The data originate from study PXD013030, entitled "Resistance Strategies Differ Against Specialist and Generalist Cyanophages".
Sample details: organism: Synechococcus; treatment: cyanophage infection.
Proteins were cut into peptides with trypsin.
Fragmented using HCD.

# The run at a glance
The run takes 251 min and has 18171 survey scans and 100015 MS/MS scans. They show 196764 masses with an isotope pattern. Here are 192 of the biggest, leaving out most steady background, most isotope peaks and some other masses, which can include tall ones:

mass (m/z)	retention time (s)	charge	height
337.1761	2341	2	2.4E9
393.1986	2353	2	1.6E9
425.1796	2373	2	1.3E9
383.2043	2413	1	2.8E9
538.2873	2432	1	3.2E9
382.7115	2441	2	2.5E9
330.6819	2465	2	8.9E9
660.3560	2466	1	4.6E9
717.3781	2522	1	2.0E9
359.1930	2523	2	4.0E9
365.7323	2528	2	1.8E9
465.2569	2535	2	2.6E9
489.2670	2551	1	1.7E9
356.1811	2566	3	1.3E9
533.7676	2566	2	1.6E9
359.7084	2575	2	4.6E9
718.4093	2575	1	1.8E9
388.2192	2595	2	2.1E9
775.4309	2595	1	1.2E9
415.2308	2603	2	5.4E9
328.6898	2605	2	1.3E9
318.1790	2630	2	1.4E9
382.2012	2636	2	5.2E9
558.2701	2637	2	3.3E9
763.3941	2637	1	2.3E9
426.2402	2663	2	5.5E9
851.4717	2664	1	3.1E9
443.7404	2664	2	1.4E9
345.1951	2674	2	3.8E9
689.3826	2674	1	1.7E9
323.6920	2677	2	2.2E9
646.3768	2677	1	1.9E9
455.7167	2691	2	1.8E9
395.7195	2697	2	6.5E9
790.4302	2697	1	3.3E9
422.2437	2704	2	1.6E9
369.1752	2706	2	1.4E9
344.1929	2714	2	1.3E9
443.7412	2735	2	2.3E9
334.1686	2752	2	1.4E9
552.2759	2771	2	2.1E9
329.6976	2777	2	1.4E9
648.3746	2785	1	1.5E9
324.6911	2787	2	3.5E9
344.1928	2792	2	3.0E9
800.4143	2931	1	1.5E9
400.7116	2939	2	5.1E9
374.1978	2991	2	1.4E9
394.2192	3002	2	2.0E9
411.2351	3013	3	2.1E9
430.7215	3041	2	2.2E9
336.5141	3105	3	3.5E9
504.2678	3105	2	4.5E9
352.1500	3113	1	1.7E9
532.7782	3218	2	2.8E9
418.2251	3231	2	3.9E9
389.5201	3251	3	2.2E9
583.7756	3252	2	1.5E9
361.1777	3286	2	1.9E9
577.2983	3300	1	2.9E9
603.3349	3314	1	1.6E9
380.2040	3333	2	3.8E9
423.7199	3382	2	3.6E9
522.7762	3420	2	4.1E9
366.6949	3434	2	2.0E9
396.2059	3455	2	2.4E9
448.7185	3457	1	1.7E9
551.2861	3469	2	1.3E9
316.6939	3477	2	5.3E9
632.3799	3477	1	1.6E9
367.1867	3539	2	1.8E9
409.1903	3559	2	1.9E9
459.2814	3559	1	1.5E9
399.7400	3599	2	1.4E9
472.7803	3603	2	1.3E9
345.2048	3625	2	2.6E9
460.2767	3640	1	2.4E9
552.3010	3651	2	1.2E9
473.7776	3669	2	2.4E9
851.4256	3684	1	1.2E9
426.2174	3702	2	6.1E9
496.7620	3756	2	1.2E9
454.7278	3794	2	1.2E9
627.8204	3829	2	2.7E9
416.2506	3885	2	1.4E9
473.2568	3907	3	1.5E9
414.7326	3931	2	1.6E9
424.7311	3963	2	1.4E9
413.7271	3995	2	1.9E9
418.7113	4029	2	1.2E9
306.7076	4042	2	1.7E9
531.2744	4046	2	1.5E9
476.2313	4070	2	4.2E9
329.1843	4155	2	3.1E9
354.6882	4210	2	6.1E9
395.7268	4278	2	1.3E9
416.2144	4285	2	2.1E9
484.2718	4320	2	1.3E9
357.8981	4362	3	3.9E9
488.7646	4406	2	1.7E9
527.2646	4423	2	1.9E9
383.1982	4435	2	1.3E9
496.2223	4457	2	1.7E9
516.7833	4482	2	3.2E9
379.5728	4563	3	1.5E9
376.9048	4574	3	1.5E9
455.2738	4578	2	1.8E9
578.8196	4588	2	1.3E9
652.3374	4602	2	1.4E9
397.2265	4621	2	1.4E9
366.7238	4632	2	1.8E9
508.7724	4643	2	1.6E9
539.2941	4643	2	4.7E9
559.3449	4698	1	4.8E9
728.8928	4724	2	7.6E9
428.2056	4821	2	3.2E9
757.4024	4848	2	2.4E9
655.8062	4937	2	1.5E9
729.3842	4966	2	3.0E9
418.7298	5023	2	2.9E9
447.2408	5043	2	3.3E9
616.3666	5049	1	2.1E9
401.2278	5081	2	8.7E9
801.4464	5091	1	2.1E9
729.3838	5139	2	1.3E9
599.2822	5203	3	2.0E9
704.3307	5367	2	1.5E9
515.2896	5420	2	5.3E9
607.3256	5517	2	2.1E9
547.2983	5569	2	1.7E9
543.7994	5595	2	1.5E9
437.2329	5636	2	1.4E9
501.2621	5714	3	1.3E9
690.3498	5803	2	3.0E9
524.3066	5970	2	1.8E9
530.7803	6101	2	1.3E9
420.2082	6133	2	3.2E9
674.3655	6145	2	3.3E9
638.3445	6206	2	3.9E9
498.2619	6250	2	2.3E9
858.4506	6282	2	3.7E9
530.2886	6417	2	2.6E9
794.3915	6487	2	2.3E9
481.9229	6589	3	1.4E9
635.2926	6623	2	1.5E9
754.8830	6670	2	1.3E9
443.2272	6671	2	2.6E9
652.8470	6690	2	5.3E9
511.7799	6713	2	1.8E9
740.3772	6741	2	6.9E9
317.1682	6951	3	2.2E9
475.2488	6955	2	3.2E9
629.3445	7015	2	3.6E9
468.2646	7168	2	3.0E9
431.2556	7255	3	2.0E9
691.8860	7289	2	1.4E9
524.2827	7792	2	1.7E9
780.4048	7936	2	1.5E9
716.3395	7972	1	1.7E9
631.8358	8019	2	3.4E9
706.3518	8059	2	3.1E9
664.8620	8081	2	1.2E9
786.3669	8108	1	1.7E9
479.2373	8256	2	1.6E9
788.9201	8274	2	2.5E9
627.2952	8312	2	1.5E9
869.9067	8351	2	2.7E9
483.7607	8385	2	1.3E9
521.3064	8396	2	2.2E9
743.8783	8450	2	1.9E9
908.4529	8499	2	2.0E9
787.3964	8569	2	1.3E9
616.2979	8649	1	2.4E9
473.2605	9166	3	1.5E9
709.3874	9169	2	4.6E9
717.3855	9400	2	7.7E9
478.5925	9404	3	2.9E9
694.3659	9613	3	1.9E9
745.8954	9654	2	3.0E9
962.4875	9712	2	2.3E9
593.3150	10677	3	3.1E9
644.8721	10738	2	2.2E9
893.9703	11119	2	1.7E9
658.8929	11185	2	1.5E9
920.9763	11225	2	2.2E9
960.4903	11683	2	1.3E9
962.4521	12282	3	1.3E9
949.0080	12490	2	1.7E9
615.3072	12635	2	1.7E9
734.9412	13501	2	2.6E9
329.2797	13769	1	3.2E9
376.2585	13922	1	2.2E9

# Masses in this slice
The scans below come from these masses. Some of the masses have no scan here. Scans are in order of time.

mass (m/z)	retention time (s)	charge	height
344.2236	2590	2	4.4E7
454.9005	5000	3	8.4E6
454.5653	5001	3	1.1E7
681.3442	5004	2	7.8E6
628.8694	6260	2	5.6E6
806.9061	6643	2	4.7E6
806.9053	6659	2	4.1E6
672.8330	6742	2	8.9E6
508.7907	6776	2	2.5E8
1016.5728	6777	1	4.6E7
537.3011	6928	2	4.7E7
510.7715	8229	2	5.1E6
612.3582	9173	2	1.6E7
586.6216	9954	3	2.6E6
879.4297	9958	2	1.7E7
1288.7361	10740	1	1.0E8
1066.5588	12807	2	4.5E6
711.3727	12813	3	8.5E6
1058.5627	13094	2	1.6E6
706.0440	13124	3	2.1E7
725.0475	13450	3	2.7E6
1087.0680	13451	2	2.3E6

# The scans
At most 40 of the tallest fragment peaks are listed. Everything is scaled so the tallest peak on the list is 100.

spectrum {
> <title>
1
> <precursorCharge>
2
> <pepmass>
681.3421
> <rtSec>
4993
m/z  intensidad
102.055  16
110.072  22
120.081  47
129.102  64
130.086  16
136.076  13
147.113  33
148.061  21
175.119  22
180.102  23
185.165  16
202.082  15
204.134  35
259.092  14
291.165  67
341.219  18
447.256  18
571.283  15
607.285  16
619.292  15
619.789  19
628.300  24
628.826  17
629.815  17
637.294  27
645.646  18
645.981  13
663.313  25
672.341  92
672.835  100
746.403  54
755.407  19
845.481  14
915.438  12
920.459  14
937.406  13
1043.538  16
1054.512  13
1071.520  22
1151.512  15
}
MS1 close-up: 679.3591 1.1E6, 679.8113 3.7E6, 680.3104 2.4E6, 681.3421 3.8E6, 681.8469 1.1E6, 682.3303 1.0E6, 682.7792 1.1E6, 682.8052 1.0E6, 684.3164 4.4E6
Match: QRDELLC(+57.02)GVSGK
Probability: 90%
Identified fragments: 102.055 immonium E; 129.102 y1-H2O; 130.086 y1-NH3; 147.113 y1; 204.134 y2; 291.165 y3; 447.256 y5; 607.285 y6; 672.341 precursor-H2O++; 672.835 precursor-NH3++; 755.407 b6; 915.438 b7; 1054.512 b9-NH3; 1071.520 b9

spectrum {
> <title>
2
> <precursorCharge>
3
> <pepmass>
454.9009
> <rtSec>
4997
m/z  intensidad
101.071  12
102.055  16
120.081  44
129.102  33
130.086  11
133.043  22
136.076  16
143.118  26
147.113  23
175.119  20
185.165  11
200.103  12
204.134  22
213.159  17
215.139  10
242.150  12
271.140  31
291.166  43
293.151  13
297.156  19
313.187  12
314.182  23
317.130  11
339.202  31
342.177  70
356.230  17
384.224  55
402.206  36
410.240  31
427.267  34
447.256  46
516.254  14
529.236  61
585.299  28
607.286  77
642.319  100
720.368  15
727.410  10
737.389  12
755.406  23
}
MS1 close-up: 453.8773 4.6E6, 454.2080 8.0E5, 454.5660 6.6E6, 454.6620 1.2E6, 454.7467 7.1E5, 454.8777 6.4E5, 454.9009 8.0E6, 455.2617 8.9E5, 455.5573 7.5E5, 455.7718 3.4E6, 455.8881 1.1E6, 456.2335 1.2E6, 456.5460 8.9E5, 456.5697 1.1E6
Match: QRDELLC(+57.02)GVSGK at M+1
Probability: 99%
Identified fragments: 101.071 a1; 102.055 immonium E; 129.102 y1-H2O; 130.086 y1-NH3; 133.043 immonium C(cam); 147.113 y1; 204.134 y2; 291.166 y3; 317.130 int. C(+57.02)GV; 447.256 y5; 529.236 b4; 607.286 y6; 642.319 b5; 720.368 y7; 727.410 a6; 737.389 b6-H2O; 755.406 b6

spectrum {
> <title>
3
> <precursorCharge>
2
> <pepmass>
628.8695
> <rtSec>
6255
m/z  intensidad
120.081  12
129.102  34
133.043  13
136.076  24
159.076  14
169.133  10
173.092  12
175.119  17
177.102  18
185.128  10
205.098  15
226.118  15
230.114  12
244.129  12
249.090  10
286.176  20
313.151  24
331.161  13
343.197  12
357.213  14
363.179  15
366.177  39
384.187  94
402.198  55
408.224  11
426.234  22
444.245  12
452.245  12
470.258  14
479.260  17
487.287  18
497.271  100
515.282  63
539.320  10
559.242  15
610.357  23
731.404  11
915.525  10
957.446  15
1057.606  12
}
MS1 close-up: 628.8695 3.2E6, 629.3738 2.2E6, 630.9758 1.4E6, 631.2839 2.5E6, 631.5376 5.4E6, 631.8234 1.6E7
Match: KAAAAILDLQSR
Probability: 90%
Identified fragments: 175.119 y1; 731.404 y6; 915.525 y8; 1057.606 y10

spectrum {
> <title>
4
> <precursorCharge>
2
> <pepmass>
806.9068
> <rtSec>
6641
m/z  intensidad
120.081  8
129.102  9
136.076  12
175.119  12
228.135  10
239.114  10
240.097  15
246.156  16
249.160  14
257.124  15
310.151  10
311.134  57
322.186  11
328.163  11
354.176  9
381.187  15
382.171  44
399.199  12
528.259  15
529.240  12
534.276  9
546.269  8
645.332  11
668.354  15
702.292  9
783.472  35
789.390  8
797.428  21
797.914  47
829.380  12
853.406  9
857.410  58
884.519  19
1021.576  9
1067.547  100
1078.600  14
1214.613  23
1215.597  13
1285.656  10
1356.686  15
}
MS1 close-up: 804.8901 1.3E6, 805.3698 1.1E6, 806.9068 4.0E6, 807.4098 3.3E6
Match: QQAAFPLPDQQQNK
Probability: 90%
Identified fragments: 120.081 immonium F; 129.102 y1-H2O; 239.114 b2-H2O; 240.097 b2-NH3; 257.124 b2; 310.151 b3-H2O; 311.134 b3-NH3; 328.163 b3; 381.187 b4-H2O; 382.171 b4-NH3; 399.199 b4; 528.259 b5-H2O; 529.240 b5-NH3; 534.276 y9++; 546.269 b5; 645.332 y5; 857.410 y7; 1067.547 y9; 1214.613 y10; 1285.656 y11; 1356.686 y12
Probable second peptide in the scan: YLADAGHTPIVVEAR/2 at m/z 806.43, with 175.119 y1; 246.156 y2; 783.472 y7; 829.380 b8; 884.519 y8; 1021.576 y9; 1078.600 y10

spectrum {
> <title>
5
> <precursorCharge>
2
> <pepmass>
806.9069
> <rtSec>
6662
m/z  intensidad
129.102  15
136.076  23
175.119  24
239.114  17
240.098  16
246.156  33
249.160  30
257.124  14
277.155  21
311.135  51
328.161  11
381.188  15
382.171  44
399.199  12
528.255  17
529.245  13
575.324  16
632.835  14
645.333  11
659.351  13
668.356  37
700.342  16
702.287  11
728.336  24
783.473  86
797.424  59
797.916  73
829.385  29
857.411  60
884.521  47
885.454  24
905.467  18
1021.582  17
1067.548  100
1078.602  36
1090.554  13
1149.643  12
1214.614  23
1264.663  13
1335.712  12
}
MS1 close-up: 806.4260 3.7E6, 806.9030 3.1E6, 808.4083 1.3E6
Same precursor as scan 4 and at about the same time. Shared peaks include scan 4's b2, b3, b4, y5, y7, y9 and y10.
Match: QQAAFPLPDQQQNK
Probability: 90%
Identified fragments: 129.102 y1-H2O; 239.114 b2-H2O; 240.098 b2-NH3; 257.124 b2; 311.135 b3-NH3; 328.161 b3; 381.188 b4-H2O; 382.171 b4-NH3; 399.199 b4; 528.255 b5-H2O; 529.245 b5-NH3; 645.333 y5; 857.411 y7; 1067.548 y9; 1214.614 y10
Probable second peptide in the scan: YLADAGHTPIVVEAR/2 at m/z 806.43, with 175.119 y1; 246.156 y2; 277.155 b2; 728.336 b7; 783.473 y7; 829.385 b8; 884.521 y8; 1021.582 y9; 1078.602 y10; 1149.643 y11; 1264.663 y12

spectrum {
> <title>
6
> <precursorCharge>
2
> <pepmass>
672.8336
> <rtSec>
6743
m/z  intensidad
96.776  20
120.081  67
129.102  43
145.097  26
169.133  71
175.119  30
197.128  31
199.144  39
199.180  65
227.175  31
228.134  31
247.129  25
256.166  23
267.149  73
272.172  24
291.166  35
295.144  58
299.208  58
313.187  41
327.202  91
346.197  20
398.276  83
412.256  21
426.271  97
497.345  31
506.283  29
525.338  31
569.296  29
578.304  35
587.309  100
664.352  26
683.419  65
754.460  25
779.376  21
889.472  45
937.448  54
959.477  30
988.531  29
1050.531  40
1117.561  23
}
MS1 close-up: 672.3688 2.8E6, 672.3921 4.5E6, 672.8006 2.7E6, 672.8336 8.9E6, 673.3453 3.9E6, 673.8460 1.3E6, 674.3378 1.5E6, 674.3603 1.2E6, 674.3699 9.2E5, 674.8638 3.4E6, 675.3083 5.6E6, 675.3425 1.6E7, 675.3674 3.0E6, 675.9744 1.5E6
Match: FFLGTDSAPHPR
Probability: 85%
Other contenders: something else (15%)
Identified fragments: 120.081 immonium F; 175.119 y1; 267.149 a2; 272.172 y2; 295.144 b2; 506.283 y4; 664.352 y6; 779.376 y7; 937.448 y9; 1050.531 y10

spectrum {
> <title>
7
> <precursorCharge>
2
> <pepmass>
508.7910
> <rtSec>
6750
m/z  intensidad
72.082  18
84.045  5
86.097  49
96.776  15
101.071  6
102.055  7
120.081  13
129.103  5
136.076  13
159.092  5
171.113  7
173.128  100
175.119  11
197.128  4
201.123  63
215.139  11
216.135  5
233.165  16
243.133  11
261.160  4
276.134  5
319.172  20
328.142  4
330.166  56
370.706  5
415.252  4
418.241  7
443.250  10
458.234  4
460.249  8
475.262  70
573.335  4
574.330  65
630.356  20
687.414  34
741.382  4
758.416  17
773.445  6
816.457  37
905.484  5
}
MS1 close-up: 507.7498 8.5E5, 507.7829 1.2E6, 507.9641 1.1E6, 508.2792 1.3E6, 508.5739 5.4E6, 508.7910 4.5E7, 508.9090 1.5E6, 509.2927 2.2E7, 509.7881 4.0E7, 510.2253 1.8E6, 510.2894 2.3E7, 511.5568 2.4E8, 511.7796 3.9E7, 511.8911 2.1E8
Match: SLEIVGVGSR
Probability: 99%
Identified fragments: 72.082 immonium V; 84.045 immonium E-H2O; 86.097 immonium L/I; 102.055 immonium E; 173.128 a2; 175.119 y1; 201.123 b2; 215.139 int. LE-CO; 243.133 int. LE; 319.172 y3; 330.166 b3; 415.252 a4; 418.241 y4; 443.250 b4; 458.234 y5-NH3; 475.262 y5; 574.330 y6; 687.414 y7; 816.457 y8

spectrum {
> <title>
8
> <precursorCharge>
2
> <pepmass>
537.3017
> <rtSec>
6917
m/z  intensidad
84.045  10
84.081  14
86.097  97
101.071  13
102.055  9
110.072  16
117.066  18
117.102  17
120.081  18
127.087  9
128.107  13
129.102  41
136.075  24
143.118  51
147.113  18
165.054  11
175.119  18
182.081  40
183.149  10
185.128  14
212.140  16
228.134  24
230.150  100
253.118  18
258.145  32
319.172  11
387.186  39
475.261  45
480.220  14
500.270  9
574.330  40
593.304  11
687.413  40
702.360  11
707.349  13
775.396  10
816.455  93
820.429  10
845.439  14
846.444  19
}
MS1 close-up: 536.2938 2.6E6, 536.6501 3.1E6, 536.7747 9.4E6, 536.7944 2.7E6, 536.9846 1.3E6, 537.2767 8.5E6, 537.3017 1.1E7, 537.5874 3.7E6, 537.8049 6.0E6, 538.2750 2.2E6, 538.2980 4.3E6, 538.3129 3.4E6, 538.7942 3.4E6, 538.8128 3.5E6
Compared with scan 7, the neutral mass is about 57.02 Da heavier. Shared peaks include that scan's y1, y3, y5, y6, y7 and y8. Moved by the same mass: that scan's b2 to 258.145, b3 to 387.186, b4 to 500.270.
Match: (+57.02)-SLEIVGVGSR
Probability: 70%
Other contenders: something else (30%)
Identified fragments: 84.045 immonium E-H2O; 86.097 immonium L/I; 102.055 immonium E; 117.066 a1; 175.119 y1; 230.150 a2; 258.145 b2; 319.172 y3; 387.186 b3; 475.261 y5; 500.270 b4; 574.330 y6; 687.413 y7; 816.455 y8

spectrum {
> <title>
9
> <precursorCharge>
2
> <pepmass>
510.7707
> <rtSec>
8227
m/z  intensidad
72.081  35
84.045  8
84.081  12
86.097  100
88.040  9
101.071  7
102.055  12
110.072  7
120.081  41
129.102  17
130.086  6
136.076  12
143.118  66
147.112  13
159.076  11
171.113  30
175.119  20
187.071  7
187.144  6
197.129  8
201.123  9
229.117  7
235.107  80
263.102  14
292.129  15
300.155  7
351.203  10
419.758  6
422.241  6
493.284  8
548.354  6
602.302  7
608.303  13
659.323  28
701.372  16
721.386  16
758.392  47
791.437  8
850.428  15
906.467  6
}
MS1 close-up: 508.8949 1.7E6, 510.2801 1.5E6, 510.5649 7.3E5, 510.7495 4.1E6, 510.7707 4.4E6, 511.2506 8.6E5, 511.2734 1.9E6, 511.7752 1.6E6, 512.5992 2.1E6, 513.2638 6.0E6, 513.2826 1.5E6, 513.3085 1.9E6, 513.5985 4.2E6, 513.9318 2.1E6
Match: GLELDAAGFK
Probability: 99%
Identified fragments: 84.045 immonium E-H2O; 84.081 immonium K-NH3; 86.097 immonium L/I; 88.040 immonium D; 102.055 immonium E; 120.081 immonium F; 129.102 y1-H2O; 130.086 y1-NH3; 143.118 a2; 147.112 y1; 159.076 int. DA-CO; 171.113 b2; 187.071 int. DA; 201.123 int. LD-CO; 229.117 int. LD; 300.155 b3; 351.203 y3; 422.241 y4; 608.303 y6; 721.386 y7; 850.428 y8

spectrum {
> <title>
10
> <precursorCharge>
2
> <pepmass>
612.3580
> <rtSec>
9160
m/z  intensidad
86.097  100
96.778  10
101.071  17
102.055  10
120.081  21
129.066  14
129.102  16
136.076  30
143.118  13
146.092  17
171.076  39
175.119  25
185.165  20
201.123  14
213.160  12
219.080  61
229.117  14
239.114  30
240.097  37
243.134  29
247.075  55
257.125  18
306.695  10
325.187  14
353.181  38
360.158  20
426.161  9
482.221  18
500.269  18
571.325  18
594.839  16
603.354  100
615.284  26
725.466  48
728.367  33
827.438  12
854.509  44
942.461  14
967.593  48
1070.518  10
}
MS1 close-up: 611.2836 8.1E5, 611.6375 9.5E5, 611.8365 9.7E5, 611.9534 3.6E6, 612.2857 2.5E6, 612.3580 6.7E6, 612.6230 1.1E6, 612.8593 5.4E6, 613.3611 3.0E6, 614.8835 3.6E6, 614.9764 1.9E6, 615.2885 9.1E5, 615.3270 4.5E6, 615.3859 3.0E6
Match: QQLELPIQVR
Probability: 99%
Identified fragments: 86.097 immonium L/I; 101.071 a1; 102.055 immonium E; 175.119 y1; 239.114 b2-H2O; 240.097 b2-NH3; 243.134 int. LE; 257.125 b2; 306.695 y5++; 353.181 b3-NH3; 482.221 b4-NH3; 603.354 precursor-H2O++; 725.466 y6; 854.509 y7; 967.593 y8

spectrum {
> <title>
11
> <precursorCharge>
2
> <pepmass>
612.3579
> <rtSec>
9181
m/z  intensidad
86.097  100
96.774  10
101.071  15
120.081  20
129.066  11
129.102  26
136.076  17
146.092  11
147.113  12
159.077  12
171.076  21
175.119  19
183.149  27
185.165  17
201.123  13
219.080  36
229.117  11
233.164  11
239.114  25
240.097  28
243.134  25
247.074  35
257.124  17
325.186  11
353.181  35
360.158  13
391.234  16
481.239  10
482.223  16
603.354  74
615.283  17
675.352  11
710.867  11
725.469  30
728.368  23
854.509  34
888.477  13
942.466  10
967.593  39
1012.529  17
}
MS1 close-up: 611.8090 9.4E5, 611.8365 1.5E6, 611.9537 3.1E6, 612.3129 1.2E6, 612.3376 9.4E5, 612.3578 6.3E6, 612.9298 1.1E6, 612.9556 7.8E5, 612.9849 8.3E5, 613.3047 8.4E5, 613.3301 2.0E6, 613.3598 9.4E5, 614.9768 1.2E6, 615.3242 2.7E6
The same precursor as scan 10 and at about the same time. The peaks in common include that scan's b2, y1, y6, y7 and y8.
Match: QQLELPIQVR
Probability: 90%
Identified fragments: 86.097 immonium L/I; 101.071 a1; 175.119 y1; 239.114 b2-H2O; 240.097 b2-NH3; 243.134 int. LE; 257.124 b2; 353.181 b3-NH3; 481.239 b4-H2O; 482.223 b4-NH3; 603.354 precursor-H2O++; 725.469 y6; 854.509 y7; 967.593 y8

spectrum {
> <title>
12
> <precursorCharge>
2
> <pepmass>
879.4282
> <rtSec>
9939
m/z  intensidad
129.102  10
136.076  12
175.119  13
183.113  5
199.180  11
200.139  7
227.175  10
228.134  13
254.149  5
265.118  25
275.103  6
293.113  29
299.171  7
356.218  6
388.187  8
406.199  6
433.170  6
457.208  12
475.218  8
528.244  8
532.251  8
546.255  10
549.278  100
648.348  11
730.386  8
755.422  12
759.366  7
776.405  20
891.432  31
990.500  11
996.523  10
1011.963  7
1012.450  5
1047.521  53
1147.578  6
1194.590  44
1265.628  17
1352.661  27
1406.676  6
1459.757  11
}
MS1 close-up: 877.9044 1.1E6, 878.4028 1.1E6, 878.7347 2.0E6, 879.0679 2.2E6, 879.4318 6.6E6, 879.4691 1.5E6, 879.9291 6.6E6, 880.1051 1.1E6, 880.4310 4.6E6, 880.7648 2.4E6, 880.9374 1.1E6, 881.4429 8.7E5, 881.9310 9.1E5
Match: EYLSAFGVDQVPYNR
Probability: 99%
Identified fragments: 136.076 immonium Y; 175.119 y1; 200.139 int. QV-CO; 228.134 int. QV; 265.118 a2; 275.103 b2-H2O; 293.113 b2; 388.187 b3-H2O; 406.199 b3; 475.218 b4-H2O; 532.251 y4-NH3; 546.255 b5-H2O; 549.278 y4; 648.348 y5; 776.405 y6; 891.432 y7; 990.500 y8; 1047.521 y9; 1194.590 y10; 1265.628 y11; 1352.661 y12

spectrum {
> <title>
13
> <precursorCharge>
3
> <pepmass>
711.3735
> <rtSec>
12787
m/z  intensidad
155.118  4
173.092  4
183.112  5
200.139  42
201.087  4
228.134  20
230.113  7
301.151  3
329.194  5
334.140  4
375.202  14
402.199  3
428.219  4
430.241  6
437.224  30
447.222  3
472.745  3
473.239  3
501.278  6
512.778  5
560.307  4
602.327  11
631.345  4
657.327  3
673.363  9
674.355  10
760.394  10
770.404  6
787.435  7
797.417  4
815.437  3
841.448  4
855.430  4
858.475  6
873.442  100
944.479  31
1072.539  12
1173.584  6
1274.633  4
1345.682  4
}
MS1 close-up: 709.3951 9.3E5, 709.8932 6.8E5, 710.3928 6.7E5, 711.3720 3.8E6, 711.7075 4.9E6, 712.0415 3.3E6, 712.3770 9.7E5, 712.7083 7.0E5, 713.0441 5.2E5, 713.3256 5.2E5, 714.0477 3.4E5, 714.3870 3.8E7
Match: NLFADLLATTQAP(+15.99)SATATGPR
Probability: 90%
Identified fragments: 173.092 int. AT; 200.139 a2; 201.087 int. P(+15.99)S; 228.134 b2; 230.113 int. TQ; 301.151 int. TQA; 329.194 y3; 334.140 int. FAD; 375.202 b3; 402.199 int. ATTQ; 428.219 y9-H2O++; 430.241 y4; 437.224 y9++; 447.222 int. LFAD; 472.745 y10++; 501.278 y5; 602.327 y6; 657.327 b6-NH3; 673.363 y7; 674.355 b6; 760.394 y8; 770.404 b7-NH3; 787.435 b7; 841.448 b8-NH3; 855.430 y9-H2O; 858.475 b8; 873.442 y9; 944.479 y10; 1072.539 y11; 1173.584 y12; 1274.633 y13; 1345.682 y14

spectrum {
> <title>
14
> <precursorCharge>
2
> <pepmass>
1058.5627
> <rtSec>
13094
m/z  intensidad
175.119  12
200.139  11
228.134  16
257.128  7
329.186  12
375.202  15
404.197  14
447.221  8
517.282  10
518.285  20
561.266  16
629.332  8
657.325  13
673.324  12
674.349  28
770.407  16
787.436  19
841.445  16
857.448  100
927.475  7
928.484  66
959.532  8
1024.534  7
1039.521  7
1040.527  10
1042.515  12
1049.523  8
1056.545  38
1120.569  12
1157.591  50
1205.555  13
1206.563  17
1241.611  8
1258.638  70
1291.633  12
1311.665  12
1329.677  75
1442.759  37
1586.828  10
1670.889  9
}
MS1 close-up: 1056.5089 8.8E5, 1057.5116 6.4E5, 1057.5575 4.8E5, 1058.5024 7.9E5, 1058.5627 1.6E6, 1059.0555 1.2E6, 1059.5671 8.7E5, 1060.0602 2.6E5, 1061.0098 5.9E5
Against scan 13, this peptide measures about 15.99 Da lighter. The peaks in common include scan 13's b2, b3, b6 and b7. Shifted by that mass: scan 13's y9 to 857.448, y10 to 928.484, y11 to 1056.545, y12 to 1157.591, y13 to 1258.638.
Match: NLFADLLATTQAPSATATGPR
Probability: 90%
Identified fragments: 175.119 y1; 200.139 a2; 228.134 b2; 375.202 b3; 447.221 int. LFAD; 561.266 b5; 657.325 b6-NH3; 674.349 b6; 770.407 b7-NH3; 787.436 b7; 841.445 b8-NH3; 857.448 y9; 928.484 y10; 1039.521 y11-NH3; 1056.545 y11; 1157.591 y12; 1241.611 y13-NH3; 1258.638 y13; 1311.665 y14-H2O; 1329.677 y14; 1442.759 y15

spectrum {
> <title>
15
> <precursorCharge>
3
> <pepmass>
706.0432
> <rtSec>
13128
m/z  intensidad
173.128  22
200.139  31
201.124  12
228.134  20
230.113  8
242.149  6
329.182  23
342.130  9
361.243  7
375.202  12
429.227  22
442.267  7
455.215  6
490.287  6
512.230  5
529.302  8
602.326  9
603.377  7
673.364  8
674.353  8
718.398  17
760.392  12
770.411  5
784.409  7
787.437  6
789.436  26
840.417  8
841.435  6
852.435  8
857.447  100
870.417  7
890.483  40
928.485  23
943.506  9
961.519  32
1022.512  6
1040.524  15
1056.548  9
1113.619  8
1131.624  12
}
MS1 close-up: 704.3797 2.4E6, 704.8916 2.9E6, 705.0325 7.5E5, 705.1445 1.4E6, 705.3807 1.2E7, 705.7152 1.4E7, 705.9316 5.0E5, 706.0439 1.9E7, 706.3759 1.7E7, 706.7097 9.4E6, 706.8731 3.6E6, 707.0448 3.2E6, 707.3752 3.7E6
Same neutral mass as scan 14, in a different charge state. Recurring here: scan 14's b2, b3, b6, b7, y9, y10 and y11.
Match: NLFADLLATTQAPSATATGPR
Probability: 99%
Identified fragments: 200.139 a2; 228.134 b2; 230.113 int. TQ; 375.202 b3; 429.227 y9++; 602.326 y6; 673.364 y7; 674.353 b6; 760.392 y8; 770.411 b7-NH3; 787.437 b7; 840.417 y9-NH3; 841.435 b8-NH3; 857.447 y9; 928.485 y10; 1056.548 y11
Probable second peptide in the scan: SLQLSPDELGLATADLETLK/3 at m/z 705.38, with 201.124 b2; 329.182 b3; 361.243 y3; 442.267 b4; 490.287 y4; 718.398 y6; 789.436 y7; 870.417 b8; 890.483 y8; 961.519 y9; 1040.524 b10; 1131.624 y11

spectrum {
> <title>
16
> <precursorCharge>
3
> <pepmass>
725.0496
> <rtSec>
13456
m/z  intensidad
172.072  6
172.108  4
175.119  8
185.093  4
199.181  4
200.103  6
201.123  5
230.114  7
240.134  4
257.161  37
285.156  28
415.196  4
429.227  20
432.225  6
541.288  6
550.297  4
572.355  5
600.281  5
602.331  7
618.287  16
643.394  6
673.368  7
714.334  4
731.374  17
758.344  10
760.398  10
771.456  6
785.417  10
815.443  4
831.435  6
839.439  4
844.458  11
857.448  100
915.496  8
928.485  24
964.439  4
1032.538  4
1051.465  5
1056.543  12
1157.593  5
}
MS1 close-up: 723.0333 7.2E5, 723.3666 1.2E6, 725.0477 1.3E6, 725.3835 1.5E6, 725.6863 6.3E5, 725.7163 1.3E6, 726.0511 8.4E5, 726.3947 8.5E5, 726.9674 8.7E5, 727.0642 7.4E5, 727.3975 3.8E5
Compared with scan 14, the neutral mass is about 57.02 Da heavier. The peaks in common include that scan's y1, y9, y10, y11 and y12. Moved by the same mass: that scan's b2 to 285.156, b3 to 432.225, b5 to 618.287, b6 to 731.374, b7 to 844.458.
Match: (+57.02)-NLFADLLATTQAPSATATGPR
Probability: 85%
Other contenders: something else (15%)
Identified fragments: 172.072 b1; 172.108 int. QA-CO; 175.119 y1; 185.093 int. PS; 200.103 int. QA; 230.114 int. TQ; 257.161 a2; 285.156 b2; 415.196 b3-NH3; 429.227 y9++; 432.225 b3; 600.281 b5-H2O; 602.331 y6; 618.287 b5; 673.368 y7; 731.374 b6; 760.398 y8; 839.439 y9-H2O; 844.458 b7; 857.448 y9; 915.496 b8; 928.485 y10; 1056.543 y11; 1157.593 y12

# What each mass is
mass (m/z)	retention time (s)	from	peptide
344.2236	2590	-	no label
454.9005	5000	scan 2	QRDELLC(+57.02)GVSGK at M+1
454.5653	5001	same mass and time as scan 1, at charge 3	QRDELLC(+57.02)GVSGK
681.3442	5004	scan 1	QRDELLC(+57.02)GVSGK
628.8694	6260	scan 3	KAAAAILDLQSR
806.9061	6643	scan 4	QQAAFPLPDQQQNK
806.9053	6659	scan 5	QQAAFPLPDQQQNK
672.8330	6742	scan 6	FFLGTDSAPHPR
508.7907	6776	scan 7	SLEIVGVGSR
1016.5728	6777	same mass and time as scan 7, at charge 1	SLEIVGVGSR
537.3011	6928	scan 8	(+57.02)-SLEIVGVGSR (uncertain)
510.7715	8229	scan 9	GLELDAAGFK
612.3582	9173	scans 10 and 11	QQLELPIQVR
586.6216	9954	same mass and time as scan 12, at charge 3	EYLSAFGVDQVPYNR
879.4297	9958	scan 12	EYLSAFGVDQVPYNR
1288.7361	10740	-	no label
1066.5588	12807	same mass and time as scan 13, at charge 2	NLFADLLATTQAP(+15.99)SATATGPR
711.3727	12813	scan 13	NLFADLLATTQAP(+15.99)SATATGPR
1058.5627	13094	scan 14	NLFADLLATTQAPSATATGPR
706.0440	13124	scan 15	NLFADLLATTQAPSATATGPR
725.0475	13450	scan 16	(+57.02)-NLFADLLATTQAPSATATGPR
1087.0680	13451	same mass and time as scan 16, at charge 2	(+57.02)-NLFADLLATTQAPSATATGPR